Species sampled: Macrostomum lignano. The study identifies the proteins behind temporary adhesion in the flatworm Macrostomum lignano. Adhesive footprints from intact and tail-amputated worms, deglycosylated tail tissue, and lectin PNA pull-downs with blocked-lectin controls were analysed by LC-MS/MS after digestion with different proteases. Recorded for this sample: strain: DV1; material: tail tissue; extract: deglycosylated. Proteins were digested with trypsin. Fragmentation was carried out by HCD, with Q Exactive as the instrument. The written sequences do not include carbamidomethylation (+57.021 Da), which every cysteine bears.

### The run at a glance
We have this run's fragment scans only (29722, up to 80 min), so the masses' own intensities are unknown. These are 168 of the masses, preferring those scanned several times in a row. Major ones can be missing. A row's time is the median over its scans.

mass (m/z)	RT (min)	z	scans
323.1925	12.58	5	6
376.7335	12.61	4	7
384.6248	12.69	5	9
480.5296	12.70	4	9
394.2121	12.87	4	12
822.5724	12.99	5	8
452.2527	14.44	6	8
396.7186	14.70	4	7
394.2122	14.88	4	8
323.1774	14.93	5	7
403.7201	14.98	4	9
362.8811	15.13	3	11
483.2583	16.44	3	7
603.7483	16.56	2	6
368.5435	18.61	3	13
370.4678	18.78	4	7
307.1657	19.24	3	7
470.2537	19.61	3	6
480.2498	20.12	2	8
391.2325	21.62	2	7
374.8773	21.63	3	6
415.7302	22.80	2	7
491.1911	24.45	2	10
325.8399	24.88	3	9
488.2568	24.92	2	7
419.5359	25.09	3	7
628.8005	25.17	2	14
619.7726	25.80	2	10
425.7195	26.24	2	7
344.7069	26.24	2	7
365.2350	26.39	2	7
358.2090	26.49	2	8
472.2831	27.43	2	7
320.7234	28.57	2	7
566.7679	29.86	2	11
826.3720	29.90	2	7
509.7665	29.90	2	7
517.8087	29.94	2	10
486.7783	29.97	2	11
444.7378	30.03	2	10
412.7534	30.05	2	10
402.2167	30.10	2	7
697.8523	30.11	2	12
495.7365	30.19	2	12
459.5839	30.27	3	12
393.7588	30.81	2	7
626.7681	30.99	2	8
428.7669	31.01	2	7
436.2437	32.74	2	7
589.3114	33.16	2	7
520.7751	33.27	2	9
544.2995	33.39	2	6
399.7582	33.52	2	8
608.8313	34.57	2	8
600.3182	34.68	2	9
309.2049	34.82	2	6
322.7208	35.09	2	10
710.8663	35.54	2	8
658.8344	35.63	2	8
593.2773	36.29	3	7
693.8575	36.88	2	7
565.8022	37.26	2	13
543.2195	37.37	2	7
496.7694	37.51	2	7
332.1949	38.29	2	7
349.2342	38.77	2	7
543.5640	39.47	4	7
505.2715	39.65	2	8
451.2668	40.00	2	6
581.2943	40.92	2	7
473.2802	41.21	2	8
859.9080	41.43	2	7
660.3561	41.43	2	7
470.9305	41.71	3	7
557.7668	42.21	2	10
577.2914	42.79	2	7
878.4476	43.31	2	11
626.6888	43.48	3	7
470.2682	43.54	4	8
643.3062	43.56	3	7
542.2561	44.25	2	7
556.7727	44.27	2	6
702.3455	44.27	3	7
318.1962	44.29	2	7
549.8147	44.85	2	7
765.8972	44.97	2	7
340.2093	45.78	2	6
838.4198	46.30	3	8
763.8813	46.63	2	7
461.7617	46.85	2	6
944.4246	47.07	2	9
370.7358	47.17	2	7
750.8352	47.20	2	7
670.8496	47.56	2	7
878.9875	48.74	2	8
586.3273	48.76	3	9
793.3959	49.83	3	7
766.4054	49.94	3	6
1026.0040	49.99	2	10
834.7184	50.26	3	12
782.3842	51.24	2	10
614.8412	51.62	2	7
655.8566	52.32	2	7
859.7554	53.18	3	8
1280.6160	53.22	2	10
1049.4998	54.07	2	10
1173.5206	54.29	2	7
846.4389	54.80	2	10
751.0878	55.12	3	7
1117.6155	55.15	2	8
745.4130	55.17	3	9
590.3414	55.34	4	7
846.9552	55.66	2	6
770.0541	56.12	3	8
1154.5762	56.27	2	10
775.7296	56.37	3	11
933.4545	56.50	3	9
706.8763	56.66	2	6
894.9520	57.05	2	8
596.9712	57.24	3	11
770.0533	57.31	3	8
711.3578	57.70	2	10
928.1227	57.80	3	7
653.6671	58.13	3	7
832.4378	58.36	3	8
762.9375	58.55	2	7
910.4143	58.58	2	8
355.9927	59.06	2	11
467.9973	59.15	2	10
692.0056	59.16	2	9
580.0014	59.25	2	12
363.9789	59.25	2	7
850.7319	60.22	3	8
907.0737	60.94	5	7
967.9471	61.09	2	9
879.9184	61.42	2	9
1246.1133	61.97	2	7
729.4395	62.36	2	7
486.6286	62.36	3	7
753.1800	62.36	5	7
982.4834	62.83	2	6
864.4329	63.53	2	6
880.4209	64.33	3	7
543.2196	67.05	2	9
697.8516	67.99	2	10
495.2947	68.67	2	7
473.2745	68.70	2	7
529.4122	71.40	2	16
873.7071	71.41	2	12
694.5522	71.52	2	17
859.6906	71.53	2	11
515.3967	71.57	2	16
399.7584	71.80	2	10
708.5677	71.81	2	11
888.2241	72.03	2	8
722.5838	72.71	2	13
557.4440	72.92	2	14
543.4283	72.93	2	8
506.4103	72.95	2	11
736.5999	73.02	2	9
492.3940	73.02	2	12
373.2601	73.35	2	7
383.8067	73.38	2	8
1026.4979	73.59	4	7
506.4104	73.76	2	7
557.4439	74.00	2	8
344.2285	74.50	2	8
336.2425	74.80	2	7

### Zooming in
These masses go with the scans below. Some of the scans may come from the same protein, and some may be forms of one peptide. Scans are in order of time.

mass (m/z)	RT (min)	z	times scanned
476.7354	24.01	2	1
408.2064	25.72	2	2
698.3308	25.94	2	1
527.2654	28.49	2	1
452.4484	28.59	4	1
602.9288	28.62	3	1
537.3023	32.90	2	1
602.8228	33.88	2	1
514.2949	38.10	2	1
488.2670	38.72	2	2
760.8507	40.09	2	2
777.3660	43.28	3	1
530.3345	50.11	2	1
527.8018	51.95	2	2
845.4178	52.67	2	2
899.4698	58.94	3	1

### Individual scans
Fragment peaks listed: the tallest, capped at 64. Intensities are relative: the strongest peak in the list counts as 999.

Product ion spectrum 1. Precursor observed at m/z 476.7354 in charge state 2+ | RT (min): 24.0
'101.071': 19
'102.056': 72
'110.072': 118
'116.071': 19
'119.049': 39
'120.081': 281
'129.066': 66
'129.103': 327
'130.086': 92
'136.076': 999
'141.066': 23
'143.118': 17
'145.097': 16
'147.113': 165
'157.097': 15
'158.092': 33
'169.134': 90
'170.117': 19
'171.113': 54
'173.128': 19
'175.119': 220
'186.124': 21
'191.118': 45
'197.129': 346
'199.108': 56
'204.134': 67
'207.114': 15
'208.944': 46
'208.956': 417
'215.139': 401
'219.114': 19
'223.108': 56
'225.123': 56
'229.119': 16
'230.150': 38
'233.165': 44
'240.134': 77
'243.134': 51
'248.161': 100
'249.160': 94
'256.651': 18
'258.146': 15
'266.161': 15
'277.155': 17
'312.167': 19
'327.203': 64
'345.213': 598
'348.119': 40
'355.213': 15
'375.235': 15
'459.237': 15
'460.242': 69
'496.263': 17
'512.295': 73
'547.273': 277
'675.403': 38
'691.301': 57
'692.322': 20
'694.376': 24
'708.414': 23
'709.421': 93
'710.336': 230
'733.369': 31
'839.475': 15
Matches:
- ELYSDPTK | 0.99
Source protein: protein-glutamine gamma-glutamyltransferase (A0A1I8IV24)
Peak assignments: 136.076: imm. Y; 345.213: y3; 215.139: a2; 129.103: y1-H2O; 547.273: y5; 710.336: y6; 147.113: y1; 248.161: y2; 249.160: internal LY-CO; 130.086: y1-NH3; 102.056: a1; 460.242: y4; 327.203: y3-H2O; 199.108: internal PT; 225.123: b2-H2O; 171.113: internal PT-CO; 243.134: b2; 230.150: y2-H2O; 692.322: y6-H2O; 277.155: internal LY

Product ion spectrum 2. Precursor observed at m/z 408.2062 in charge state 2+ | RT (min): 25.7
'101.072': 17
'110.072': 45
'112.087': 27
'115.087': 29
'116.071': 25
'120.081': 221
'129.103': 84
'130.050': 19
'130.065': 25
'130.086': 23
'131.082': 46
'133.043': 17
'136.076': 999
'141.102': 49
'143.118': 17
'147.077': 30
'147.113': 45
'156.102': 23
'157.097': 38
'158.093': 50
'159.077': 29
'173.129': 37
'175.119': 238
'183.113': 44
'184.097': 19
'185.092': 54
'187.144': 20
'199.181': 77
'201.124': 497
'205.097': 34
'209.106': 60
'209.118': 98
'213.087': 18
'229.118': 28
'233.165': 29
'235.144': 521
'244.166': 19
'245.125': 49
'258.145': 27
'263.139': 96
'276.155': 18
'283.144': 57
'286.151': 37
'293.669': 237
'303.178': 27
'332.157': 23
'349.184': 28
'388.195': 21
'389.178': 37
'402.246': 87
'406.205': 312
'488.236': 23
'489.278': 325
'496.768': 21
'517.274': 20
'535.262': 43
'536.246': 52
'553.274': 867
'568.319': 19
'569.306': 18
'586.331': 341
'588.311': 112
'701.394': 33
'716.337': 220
Matches:
- VYFGSSR | 0.99
Source protein: protein-glutamine gamma-glutamyltransferase (A0A1I8IV24)
Peak assignments: 136.076: imm. Y; 553.274: y5; 235.144: a2; 406.205: y4; 175.119: y1; 120.081: imm. F; 716.337: y6; 263.139: b2; 536.246: b5-H2O; 158.093: y1-NH3; 535.262: y5-H2O; 389.178: y4-NH3; 205.097: internal FG; 349.184: y3; 112.087: imm. R-NH3; 332.157: y3-NH3; 388.195: y4-H2O

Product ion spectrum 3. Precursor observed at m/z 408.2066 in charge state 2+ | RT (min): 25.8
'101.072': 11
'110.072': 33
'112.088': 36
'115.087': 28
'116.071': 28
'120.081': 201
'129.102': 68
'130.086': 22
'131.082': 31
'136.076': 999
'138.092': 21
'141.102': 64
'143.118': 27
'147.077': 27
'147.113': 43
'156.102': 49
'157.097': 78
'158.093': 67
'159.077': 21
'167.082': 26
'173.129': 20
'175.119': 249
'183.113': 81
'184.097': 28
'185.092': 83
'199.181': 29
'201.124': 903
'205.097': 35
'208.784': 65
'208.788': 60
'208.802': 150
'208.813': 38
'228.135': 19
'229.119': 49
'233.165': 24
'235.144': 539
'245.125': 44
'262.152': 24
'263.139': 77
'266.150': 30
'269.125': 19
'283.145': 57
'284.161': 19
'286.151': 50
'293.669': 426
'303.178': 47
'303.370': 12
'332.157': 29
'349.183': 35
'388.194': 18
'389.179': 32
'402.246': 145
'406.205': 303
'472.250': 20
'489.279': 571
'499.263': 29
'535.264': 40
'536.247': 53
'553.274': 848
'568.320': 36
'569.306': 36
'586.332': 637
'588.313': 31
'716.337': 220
Same precursor as scan 2 and at about the same time. The peaks in common include scan 2's b2, y1, y3, y4, y5 and y6.
Matches:
- VYFGSSR | 0.99
Source protein: protein-glutamine gamma-glutamyltransferase (A0A1I8IV24)
Peak assignments: 136.076: imm. Y; 553.274: y5; 235.144: a2; 406.205: y4; 175.119: y1; 716.337: y6; 120.081: imm. F; 263.139: b2; 158.093: y1-NH3; 536.247: b5-H2O; 535.264: y5-H2O; 112.088: imm. R-NH3; 205.097: internal FG; 349.183: y3; 389.179: y4-NH3; 332.157: y3-NH3; 262.152: y2; 388.194: y4-H2O

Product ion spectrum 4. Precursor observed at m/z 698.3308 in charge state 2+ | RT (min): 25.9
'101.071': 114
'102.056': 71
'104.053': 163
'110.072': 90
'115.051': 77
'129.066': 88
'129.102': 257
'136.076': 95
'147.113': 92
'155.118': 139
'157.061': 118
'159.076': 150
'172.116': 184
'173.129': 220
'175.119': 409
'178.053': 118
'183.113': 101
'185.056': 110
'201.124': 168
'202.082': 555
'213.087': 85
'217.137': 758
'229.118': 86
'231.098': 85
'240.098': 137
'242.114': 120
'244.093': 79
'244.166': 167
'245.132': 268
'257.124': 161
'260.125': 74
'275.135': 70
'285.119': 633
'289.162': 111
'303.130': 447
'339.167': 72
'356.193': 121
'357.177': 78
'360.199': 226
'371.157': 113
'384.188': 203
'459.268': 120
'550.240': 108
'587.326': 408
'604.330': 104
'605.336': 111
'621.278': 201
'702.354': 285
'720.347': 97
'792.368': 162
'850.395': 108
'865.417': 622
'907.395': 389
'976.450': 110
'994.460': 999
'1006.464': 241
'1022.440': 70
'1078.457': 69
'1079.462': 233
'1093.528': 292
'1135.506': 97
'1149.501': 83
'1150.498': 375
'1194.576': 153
Matches:
- SNTVEYDQVANR | 0.99
Source protein: protein-glutamine gamma-glutamyltransferase (A0A1I8IV24)
Peak assignments: 994.460: y8; 285.119: b3-H2O; 865.417: y7; 202.082: b2; 303.130: b3; 175.119: y1; 587.326: y5; 1093.528: y9; 702.354: y6; 360.199: y3; 173.129: internal TV-CO; 384.188: b4-H2O; 201.124: internal TV; 1194.576: y10; 459.268: y4; 101.071: imm. Q; 289.162: y2; 185.056: b2-NH3; 976.450: y8-H2O; 183.113: internal TV-H2O; 136.076: imm. Y; 229.118: internal VE; 244.093: internal DQ; 102.056: imm. E; 275.135: a3

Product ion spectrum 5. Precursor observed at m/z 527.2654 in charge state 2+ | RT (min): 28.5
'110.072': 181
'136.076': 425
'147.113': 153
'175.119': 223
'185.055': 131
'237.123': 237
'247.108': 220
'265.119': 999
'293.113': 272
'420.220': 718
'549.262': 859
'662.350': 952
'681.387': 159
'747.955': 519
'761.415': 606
Matches:
- EYVLESTGR | 0.99
Source protein: protein-glutamine gamma-glutamyltransferase (A0A1I8IV24)
Peak assignments: 265.119: a2; 662.350: y6; 549.262: y5; 420.220: y4; 761.415: y7; 136.076: imm. Y; 293.113: b2; 175.119: y1

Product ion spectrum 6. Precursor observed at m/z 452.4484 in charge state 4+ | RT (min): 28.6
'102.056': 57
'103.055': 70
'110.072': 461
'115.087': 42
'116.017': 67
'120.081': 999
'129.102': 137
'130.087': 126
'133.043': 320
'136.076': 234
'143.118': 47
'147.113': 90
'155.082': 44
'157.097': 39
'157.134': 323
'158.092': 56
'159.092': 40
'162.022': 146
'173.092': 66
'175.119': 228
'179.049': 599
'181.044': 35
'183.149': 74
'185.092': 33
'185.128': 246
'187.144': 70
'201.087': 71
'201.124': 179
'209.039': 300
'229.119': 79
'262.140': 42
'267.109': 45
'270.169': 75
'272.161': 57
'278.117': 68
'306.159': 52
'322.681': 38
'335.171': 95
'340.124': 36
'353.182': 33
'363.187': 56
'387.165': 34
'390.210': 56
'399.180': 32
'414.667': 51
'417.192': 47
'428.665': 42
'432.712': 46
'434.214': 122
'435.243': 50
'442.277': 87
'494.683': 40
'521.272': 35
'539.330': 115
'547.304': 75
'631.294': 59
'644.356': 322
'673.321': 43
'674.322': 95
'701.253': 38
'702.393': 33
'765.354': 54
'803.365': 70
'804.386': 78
Matches:
- FSDHESYHCPIQMR | 0.90
Source protein: protein-glutamine gamma-glutamyltransferase (A0A1I8IV24)
Peak assignments: 120.081: imm. F; 110.072: imm. H; 644.356: y5; 133.043: imm. C(cam); 136.076: imm. Y; 175.119: y1; 434.214: y3; 804.386: y6; 547.304: y4; 102.056: imm. E; 158.092: y1-NH3; 306.159: y2; 417.192: y3-NH3; 322.681: y5²⁺; 340.124: internal SDH

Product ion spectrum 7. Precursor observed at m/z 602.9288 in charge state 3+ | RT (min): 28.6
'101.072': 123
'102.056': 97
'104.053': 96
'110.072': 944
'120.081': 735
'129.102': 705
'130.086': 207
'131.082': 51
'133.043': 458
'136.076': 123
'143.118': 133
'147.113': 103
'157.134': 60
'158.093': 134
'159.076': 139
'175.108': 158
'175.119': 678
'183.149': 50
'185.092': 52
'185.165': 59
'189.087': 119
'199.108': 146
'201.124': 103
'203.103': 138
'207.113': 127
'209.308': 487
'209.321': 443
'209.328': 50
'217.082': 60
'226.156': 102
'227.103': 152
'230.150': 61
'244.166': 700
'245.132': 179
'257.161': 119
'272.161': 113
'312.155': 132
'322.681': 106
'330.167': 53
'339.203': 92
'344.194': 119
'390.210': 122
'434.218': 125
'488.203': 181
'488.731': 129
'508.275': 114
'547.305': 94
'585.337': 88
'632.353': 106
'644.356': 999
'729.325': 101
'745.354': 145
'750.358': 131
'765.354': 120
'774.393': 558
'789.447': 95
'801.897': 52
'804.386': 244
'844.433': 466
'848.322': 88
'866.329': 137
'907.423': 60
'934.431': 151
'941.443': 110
The same neutral mass as scan 6, in a different charge state and at about the same time. Recurring here: scan 6's y1, y3, y4, y5, y5²⁺ and y6.
Matches:
- FSDHESYHCPIQMR | 0.99
Source protein: protein-glutamine gamma-glutamyltransferase (A0A1I8IV24)
Peak assignments: 644.356: y5; 110.072: imm. H; 120.081: imm. F; 175.119: y1; 133.043: imm. C(cam); 804.386: y6; 866.329: b7; 158.093: y1-NH3; 207.113: a2; 434.218: y3; 136.076: imm. Y; 101.072: imm. Q; 941.443: y7; 322.681: y5²⁺; 729.325: y11²⁺; 102.056: imm. E; 104.053: imm. M; 547.305: y4; 339.203: internal PIQ; 848.322: b7-H2O

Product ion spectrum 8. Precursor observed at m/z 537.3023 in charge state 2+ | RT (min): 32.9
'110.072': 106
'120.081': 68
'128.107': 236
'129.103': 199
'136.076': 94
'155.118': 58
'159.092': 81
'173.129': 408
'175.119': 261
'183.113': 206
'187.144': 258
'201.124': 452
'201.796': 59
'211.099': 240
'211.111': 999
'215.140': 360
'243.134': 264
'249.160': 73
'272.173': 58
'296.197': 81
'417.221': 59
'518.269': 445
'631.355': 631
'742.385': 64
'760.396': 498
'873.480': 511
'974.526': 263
Matches:
- VTLELTNGAR | 0.99
Source protein: protein-glutamine gamma-glutamyltransferase (A0A1I8IV24)
Peak assignments: 631.355: y6; 873.480: y8; 760.396: y7; 201.124: b2; 518.269: y5; 173.129: a2; 215.140: internal TL; 243.134: internal LE; 974.526: y9; 175.119: y1; 187.144: internal TL-CO; 183.113: b2-H2O; 296.197: b3-H2O; 742.385: y7-H2O; 417.221: y4

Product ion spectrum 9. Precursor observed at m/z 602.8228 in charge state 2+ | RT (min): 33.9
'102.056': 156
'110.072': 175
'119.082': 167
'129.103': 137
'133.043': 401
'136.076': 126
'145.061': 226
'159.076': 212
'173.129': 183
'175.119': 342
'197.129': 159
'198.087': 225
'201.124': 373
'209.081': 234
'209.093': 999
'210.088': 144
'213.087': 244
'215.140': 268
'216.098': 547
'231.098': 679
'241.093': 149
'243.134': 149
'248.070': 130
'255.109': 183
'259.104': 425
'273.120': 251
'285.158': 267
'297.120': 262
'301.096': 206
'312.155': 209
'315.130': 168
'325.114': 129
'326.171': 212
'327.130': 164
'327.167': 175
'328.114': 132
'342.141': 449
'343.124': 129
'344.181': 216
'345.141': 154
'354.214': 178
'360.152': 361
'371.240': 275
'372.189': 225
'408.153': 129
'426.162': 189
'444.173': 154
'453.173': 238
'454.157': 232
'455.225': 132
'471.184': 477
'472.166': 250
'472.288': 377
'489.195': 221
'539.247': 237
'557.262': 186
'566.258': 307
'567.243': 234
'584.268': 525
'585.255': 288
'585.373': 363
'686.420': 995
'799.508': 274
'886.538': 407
Matches:
- ASCSITLTPVR | 0.99
Source protein: protein-glutamine gamma-glutamyltransferase (A0A1I8IV24)
Peak assignments: 686.420: y6; 886.538: y8; 133.043: imm. C(cam); 472.288: y4; 585.373: y5; 175.119: y1; 371.240: y3; 799.508: y7; 159.076: b2; 301.096: b3-H2O; 354.214: y3-NH3

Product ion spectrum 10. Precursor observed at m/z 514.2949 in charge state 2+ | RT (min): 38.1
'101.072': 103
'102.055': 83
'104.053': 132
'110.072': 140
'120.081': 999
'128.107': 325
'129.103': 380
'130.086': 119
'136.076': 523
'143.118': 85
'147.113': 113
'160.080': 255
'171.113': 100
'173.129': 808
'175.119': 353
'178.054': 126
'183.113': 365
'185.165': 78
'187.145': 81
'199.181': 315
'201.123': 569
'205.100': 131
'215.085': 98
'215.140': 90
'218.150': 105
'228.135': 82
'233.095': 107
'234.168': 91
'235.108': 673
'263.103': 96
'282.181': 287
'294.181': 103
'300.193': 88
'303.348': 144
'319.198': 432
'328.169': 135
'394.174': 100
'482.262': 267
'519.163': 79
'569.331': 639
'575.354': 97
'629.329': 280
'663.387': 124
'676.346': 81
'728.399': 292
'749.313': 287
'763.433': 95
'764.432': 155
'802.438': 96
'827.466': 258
Matches:
- VTVVFYTAK | 0.99
Source protein: protein-glutamine gamma-glutamyltransferase (A0A1I8IV24)
Peak assignments: 120.081: imm. F; 173.129: a2; 201.123: b2; 136.076: imm. Y; 319.198: y3; 129.103: y1-H2O; 183.113: b2-H2O; 728.399: y6; 282.181: b3-H2O; 629.329: y5; 482.262: y4; 827.466: y7; 130.086: y1-NH3; 147.113: y1; 218.150: y2; 300.193: b3

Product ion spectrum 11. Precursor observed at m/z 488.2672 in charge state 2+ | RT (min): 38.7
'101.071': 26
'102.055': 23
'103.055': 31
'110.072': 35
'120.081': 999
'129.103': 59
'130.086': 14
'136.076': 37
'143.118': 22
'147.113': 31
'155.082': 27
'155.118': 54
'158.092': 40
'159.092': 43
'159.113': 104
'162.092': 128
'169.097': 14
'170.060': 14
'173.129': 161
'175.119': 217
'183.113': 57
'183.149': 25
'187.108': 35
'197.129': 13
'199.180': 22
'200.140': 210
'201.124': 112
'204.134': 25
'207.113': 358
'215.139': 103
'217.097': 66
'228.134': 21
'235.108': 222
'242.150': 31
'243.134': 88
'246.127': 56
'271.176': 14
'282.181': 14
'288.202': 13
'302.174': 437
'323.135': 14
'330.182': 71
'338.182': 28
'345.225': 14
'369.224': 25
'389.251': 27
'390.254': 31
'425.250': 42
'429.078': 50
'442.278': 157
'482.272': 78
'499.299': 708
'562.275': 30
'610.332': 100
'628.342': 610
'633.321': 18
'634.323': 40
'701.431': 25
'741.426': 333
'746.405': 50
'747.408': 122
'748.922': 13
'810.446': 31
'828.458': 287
Matches:
- FSIEGPGLR | 0.99
Source protein: protein-glutamine gamma-glutamyltransferase (A0A1I8IV24)
Peak assignments: 120.081: imm. F; 499.299: y5; 628.342: y6; 207.113: a2; 741.426: y7; 828.458: y8; 235.108: b2; 175.119: y1; 173.129: internal SI-CO; 442.278: y4; 201.124: internal SI; 215.139: internal IE-CO; 610.332: y6-H2O; 243.134: internal IE; 482.272: y5-NH3; 330.182: b3-H2O; 217.097: b2-H2O; 183.113: internal SI-H2O; 425.250: y4-NH3; 158.092: y1-NH3; 810.446: y8-H2O; 155.082: internal GP; 102.055: imm. E; 345.225: y3; 271.176: y2-NH3; 288.202: y2

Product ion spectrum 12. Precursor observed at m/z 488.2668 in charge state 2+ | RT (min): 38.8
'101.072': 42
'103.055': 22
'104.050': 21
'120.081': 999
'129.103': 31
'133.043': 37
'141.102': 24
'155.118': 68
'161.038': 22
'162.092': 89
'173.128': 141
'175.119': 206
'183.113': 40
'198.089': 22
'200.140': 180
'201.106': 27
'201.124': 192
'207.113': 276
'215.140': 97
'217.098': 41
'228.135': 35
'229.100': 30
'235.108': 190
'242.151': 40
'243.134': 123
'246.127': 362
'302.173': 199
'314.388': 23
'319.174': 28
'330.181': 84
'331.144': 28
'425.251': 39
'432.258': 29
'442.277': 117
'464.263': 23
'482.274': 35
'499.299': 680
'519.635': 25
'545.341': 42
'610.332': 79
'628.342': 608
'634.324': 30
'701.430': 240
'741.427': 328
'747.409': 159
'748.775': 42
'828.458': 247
The same precursor as scan 11 and at about the same time. Shared peaks include that scan's b2, y1, y4, y5, y6, y7 and y8.
Matches:
- FSIEGPGLR | 0.99
Source protein: protein-glutamine gamma-glutamyltransferase (A0A1I8IV24)
Peak assignments: 120.081: imm. F; 499.299: y5; 628.342: y6; 741.427: y7; 207.113: a2; 828.458: y8; 175.119: y1; 201.124: internal SI; 235.108: b2; 173.128: internal SI-CO; 243.134: internal IE; 442.277: y4; 215.140: internal IE-CO; 330.181: b3-H2O; 610.332: y6-H2O; 217.098: b2-H2O; 183.113: internal SI-H2O; 425.251: y4-NH3; 482.274: y5-NH3

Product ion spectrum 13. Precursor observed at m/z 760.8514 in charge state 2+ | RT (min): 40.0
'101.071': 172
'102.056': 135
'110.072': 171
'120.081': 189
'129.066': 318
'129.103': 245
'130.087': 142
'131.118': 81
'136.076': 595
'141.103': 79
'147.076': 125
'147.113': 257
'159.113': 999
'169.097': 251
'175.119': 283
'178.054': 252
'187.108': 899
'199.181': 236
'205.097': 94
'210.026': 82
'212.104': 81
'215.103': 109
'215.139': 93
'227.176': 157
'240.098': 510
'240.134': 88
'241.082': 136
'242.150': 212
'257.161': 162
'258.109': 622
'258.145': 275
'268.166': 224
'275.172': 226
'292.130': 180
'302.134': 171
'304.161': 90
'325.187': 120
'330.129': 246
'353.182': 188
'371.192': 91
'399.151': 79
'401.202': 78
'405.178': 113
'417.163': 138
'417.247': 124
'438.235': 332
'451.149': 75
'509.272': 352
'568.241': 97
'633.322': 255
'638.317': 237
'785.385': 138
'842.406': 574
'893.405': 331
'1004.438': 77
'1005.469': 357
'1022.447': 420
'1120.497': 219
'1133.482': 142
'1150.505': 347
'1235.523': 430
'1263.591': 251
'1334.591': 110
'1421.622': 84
Matches:
- VSVDDYGFEAYQK | 0.99
Source protein: protein-glutamine gamma-glutamyltransferase (A0A1I8IV24)
Peak assignments: 159.113: a2; 187.108: b2; 136.076: imm. Y; 842.406: y7; 1235.523: y10; 1005.469: y8; 509.272: y4; 438.235: y3; 258.145: y2-NH3; 147.113: y1; 169.097: b2-H2O; 330.129: internal VDD; 129.103: y1-H2O; 638.317: y5; 275.172: y2; 268.166: b3-H2O; 1120.497: y9; 120.081: imm. F; 292.130: internal YQ; 101.071: imm. Q; 302.134: internal SVD; 257.161: y2-H2O; 130.087: y1-NH3; 785.385: y6; 417.163: internal SVDD; 102.056: imm. E; 405.178: internal GFEA; 1334.591: y11; 215.103: internal VD; 205.097: internal GF; 1421.622: y12; 401.202: b4; 451.149: internal DDYG

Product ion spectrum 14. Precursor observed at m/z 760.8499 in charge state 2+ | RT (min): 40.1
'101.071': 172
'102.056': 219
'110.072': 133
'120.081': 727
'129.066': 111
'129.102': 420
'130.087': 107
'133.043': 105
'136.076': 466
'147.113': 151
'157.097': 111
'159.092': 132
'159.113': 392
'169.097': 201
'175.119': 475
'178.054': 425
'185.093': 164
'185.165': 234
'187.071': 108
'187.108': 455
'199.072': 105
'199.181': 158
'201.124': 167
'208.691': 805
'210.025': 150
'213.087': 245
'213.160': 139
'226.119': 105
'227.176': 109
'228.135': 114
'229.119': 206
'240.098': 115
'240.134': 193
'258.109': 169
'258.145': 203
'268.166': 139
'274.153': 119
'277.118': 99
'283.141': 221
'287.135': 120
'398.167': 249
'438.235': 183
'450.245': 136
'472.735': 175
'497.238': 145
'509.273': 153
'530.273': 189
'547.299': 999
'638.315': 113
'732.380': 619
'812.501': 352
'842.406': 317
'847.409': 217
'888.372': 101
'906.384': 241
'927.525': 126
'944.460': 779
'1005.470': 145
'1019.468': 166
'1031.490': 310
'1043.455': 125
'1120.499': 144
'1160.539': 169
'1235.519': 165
The same precursor as scan 13 and at about the same time. The peaks in common include scan 13's y1, y3, y4, y5, y7, y8, y9 and y10.
Matches:
- VSVDDYGFEAYQK | 0.99
Source protein: protein-glutamine gamma-glutamyltransferase (A0A1I8IV24)
Peak assignments: 120.081: imm. F; 136.076: imm. Y; 187.108: b2; 129.102: y1-H2O; 159.113: a2; 842.406: y7; 102.056: imm. E; 258.145: y2-NH3; 169.097: b2-H2O; 438.235: y3; 101.071: imm. Q; 1235.519: y10; 509.273: y4; 147.113: y1; 1005.470: y8; 1120.499: y9; 268.166: b3-H2O; 638.315: y5; 130.087: y1-NH3

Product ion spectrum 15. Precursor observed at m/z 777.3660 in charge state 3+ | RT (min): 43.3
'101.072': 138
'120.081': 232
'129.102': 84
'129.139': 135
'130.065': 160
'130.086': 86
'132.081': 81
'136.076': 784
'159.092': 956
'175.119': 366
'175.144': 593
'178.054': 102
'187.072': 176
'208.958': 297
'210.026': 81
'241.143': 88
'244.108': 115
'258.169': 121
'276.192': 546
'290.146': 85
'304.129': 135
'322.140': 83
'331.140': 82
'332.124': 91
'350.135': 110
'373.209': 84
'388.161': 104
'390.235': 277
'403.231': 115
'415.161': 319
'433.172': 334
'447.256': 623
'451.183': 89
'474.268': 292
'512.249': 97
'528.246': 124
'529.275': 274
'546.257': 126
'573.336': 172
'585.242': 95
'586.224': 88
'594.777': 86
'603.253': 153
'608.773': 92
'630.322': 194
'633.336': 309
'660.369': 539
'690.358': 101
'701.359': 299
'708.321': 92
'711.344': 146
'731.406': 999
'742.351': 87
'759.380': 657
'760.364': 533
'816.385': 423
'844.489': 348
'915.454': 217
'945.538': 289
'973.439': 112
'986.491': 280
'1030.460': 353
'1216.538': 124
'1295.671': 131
Matches:
- RPDLGGDFDGWQAVDATPQER | 0.99
Source protein: protein-glutamine gamma-glutamyltransferase (A0A1I8IV24)
Peak assignments: 159.092: imm. W; 816.385: y7; 175.119: y1; 1030.460: b10; 701.359: y6; 986.491: y9; 529.275: y4; 120.081: imm. F; 915.454: y8; 630.322: y5; 711.344: b7; 101.072: imm. Q; 1216.538: b11; 973.439: b9; 512.249: y4-NH3; 608.773: b11²⁺; 708.321: b13²⁺; 290.146: b6-NH3²⁺

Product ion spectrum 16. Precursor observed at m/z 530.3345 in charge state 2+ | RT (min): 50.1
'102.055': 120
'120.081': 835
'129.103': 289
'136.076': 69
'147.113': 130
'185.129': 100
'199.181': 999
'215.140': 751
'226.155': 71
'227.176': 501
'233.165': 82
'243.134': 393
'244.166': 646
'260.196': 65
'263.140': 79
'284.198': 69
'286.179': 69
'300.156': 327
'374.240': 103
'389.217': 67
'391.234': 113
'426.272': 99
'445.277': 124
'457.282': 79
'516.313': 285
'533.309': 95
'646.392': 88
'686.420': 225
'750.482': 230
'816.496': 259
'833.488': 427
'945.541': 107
Matches:
- ILFGIAANLK | 0.99
Source protein: protein-glutamine gamma-glutamyltransferase (A0A1I8IV24)
Peak assignments: 199.181: a2; 120.081: imm. F; 227.176: b2; 833.488: y8; 129.103: y1-H2O; 516.313: y5; 686.420: b7; 147.113: y1; 445.277: y4; 374.240: b3; 185.129: internal IA; 389.217: internal FGIA; 260.196: y2

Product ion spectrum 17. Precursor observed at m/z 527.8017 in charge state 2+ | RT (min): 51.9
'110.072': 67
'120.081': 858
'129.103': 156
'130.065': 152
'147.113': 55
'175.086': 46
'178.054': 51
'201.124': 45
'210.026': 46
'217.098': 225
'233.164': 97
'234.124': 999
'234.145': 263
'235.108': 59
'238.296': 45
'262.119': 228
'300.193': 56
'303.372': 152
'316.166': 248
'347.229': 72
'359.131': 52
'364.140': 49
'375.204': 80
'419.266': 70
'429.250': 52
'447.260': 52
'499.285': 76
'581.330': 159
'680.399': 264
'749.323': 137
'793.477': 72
Matches:
- NFIVSFISK | 0.99
Source protein: protein-glutamine gamma-glutamyltransferase (A0A1I8IV24)
Peak assignments: 234.124: a2; 120.081: imm. F; 680.399: y6; 234.145: y2; 262.119: b2; 217.098: internal SF-H2O; 581.330: y5; 129.103: y1-H2O; 375.204: b3; 347.229: y3; 793.477: y7; 235.108: internal SF; 300.193: internal IVS; 147.113: y1; 447.260: internal FIVS; 201.124: internal IS

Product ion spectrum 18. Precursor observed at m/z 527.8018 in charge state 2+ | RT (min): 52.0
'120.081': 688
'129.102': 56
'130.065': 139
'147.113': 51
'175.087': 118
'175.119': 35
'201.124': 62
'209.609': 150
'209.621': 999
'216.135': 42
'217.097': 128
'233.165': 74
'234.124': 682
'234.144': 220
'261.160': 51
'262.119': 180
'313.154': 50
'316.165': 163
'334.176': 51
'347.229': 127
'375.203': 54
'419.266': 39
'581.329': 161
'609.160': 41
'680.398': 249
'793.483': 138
Same precursor as scan 17 and at about the same time. The peaks in common include scan 17's b2, b3, y1, y2, y3, y5, y6 and y7.
Matches:
- NFIVSFISK | 0.99
Source protein: protein-glutamine gamma-glutamyltransferase (A0A1I8IV24)
Peak assignments: 120.081: imm. F; 234.124: a2; 680.398: y6; 234.144: y2; 262.119: b2; 316.165: internal VSF-H2O; 581.329: y5; 793.483: y7; 347.229: y3; 233.165: internal FI-CO; 201.124: internal IS; 129.102: y1-H2O; 375.203: b3; 261.160: internal FI; 147.113: y1; 334.176: internal VSF; 216.135: y2-H2O

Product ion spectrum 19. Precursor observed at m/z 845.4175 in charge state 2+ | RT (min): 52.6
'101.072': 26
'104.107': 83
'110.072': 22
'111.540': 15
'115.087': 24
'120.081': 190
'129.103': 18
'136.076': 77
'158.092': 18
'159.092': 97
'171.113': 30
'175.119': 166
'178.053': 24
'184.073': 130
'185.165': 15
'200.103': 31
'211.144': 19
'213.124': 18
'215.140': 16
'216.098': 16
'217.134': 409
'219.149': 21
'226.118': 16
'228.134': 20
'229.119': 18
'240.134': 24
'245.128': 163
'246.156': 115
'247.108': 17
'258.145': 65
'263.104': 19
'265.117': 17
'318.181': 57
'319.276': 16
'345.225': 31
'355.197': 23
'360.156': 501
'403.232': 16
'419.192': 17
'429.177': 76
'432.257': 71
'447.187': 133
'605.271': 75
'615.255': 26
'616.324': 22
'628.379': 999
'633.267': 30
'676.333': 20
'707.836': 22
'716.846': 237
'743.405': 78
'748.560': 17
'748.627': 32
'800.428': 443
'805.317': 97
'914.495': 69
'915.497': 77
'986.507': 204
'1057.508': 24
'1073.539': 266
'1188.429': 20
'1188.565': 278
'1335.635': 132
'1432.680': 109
Matches:
- SGLPFDSWGDPVSVAR | 0.99
Source protein: protein-glutamine gamma-glutamyltransferase (A0A1I8IV24)
Peak assignments: 628.379: y6; 360.156: internal PFD; 800.428: y8; 217.134: internal PF-CO; 1188.565: y11; 1073.539: y10; 716.846: y13²⁺; 986.507: y9; 120.081: imm. F; 175.119: y1; 245.128: internal PF; 447.187: internal PFDS; 1335.635: y12; 246.156: y2; 1432.680: y13; 159.092: imm. W; 743.405: y7; 432.257: y4; 258.145: b3; 345.225: y3; 633.267: internal PFDSW; 171.113: internal GL; 240.134: b3-H2O; 355.197: b4; 707.836: y13-H2O²⁺; 211.144: internal LP; 263.104: internal FD; 158.092: y1-NH3

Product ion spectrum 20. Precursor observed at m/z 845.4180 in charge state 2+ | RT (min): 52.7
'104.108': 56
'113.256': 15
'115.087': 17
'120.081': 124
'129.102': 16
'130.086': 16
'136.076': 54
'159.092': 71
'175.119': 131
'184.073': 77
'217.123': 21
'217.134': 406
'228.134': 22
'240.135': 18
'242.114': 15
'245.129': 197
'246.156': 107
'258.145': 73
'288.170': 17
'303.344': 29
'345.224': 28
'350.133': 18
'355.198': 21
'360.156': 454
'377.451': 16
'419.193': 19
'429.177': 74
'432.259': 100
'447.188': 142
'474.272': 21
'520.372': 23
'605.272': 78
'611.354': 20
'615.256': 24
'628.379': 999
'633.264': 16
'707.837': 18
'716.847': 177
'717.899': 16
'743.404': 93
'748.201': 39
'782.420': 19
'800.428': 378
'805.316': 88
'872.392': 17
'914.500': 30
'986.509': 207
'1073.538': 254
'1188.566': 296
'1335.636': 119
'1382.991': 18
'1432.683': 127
The same precursor as scan 19 and at about the same time. Recurring here: that scan's y7, y8, y9, y10, y11, y12, y13 and y13²⁺.
Matches:
- SGLPFDSWGDPVSVAR | 0.99
Source protein: protein-glutamine gamma-glutamyltransferase (A0A1I8IV24)
Peak assignments: 628.379: y6; 360.156: internal PFD; 217.134: internal PF-CO; 800.428: y8; 1188.566: y11; 1073.538: y10; 986.509: y9; 245.129: internal PF; 716.847: y13²⁺; 447.188: internal PFDS; 175.119: y1; 1432.683: y13; 120.081: imm. F; 1335.636: y12; 246.156: y2; 432.259: y4; 743.404: y7; 258.145: b3; 159.092: imm. W; 345.224: y3; 355.198: b4; 611.354: y6-NH3; 782.420: y8-H2O; 240.135: b3-H2O; 707.837: y13-H2O²⁺; 350.133: internal FDS; 872.392: b8-H2O; 633.264: internal PFDSW

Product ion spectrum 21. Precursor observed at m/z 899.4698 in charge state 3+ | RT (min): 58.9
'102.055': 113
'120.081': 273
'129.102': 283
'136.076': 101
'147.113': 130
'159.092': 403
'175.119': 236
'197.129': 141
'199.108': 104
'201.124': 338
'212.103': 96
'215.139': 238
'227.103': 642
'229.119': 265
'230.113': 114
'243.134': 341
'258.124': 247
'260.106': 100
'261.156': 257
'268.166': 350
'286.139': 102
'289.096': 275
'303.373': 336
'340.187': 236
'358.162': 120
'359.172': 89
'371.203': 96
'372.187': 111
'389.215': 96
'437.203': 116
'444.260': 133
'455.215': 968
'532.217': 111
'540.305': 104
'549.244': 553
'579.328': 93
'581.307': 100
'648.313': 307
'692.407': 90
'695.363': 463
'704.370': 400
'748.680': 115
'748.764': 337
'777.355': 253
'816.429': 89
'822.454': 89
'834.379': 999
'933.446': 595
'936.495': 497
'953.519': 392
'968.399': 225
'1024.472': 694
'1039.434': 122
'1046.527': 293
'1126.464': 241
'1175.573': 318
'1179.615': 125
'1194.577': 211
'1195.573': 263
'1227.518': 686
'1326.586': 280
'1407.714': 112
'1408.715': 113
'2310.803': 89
Matches:
- QTIVHLFNPELDIEIVGEVCQNK selected as M+1 | 0.99
Source protein: protein-glutamine gamma-glutamyltransferase (A0A1I8IV24)
Peak assignments: 834.379: y7; 455.215: internal PELD; 227.103: internal PE; 933.446: y8; 549.244: y4; 936.495: b8-NH3; 695.363: b12-H2O²⁺; 704.370: b12²⁺; 953.519: b8; 243.134: internal EL; 201.124: internal LD-CO; 1175.573: y10; 648.313: y5; 1046.527: y9; 129.102: y1-H2O; 289.096: internal CQ; 120.081: imm. F; 229.119: internal LD; 261.156: y2; 777.355: y6; 215.139: internal TI; 340.187: internal PEL; 197.129: internal TI-H2O; 147.113: y1; 1179.615: b10; 358.162: internal ELD; 230.113: b2; 102.055: imm. E; 1408.715: b12 13C; 1407.714: b12; 372.187: y3-NH3; 532.217: y4-NH3; 199.108: internal PE-CO; 286.139: internal VGE; 581.307: b10-H2O²⁺; 260.106: internal VC; 371.203: y3-H2O; 212.103: b2-H2O; 389.215: y3; 579.328: b5; 692.407: b6; 816.429: b14-H2O²⁺; 822.454: b7-NH3; 359.172: internal FNP

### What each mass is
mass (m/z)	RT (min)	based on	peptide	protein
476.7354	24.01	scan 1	ELYSDPTK	protein-glutamine gamma-glutamyltransferase (A0A1I8IV24)
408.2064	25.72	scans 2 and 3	VYFGSSR	protein-glutamine gamma-glutamyltransferase (A0A1I8IV24)
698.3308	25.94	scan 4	SNTVEYDQVANR	protein-glutamine gamma-glutamyltransferase (A0A1I8IV24)
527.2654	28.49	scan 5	EYVLESTGR	protein-glutamine gamma-glutamyltransferase (A0A1I8IV24)
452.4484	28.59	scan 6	FSDHESYHCPIQMR	protein-glutamine gamma-glutamyltransferase (A0A1I8IV24)
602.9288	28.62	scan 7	FSDHESYHCPIQMR	protein-glutamine gamma-glutamyltransferase (A0A1I8IV24)
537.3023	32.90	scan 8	VTLELTNGAR	protein-glutamine gamma-glutamyltransferase (A0A1I8IV24)
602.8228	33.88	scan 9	ASCSITLTPVR	protein-glutamine gamma-glutamyltransferase (A0A1I8IV24)
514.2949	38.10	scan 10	VTVVFYTAK	protein-glutamine gamma-glutamyltransferase (A0A1I8IV24)
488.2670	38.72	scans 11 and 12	FSIEGPGLR	protein-glutamine gamma-glutamyltransferase (A0A1I8IV24)
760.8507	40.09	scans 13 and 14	VSVDDYGFEAYQK	protein-glutamine gamma-glutamyltransferase (A0A1I8IV24)
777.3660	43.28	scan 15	RPDLGGDFDGWQAVDATPQER	protein-glutamine gamma-glutamyltransferase (A0A1I8IV24)
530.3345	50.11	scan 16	ILFGIAANLK	protein-glutamine gamma-glutamyltransferase (A0A1I8IV24)
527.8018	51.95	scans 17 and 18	NFIVSFISK	protein-glutamine gamma-glutamyltransferase (A0A1I8IV24)
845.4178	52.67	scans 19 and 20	SGLPFDSWGDPVSVAR	protein-glutamine gamma-glutamyltransferase (A0A1I8IV24)
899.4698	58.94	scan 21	QTIVHLFNPELDIEIVGEVCQNK selected as M+1	protein-glutamine gamma-glutamyltransferase (A0A1I8IV24)

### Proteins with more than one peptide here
- Scans 1, 2, 3, 4, 5, 6, 7, 8, 9, 10, 11, 12, 13, 14, 15, 16, 17, 18, 19, 20 and 21: 15 peptides of protein-glutamine gamma-glutamyltransferase (A0A1I8IV24). These scans cover residues 405-416, 447-459, 470-483, 494-502, 555-570, 597-612, 734-754, 804-811, 889-898, 903-912, 975-997, 1018-1026, 1043-1053 and 1058-1066 of its 1170 residues.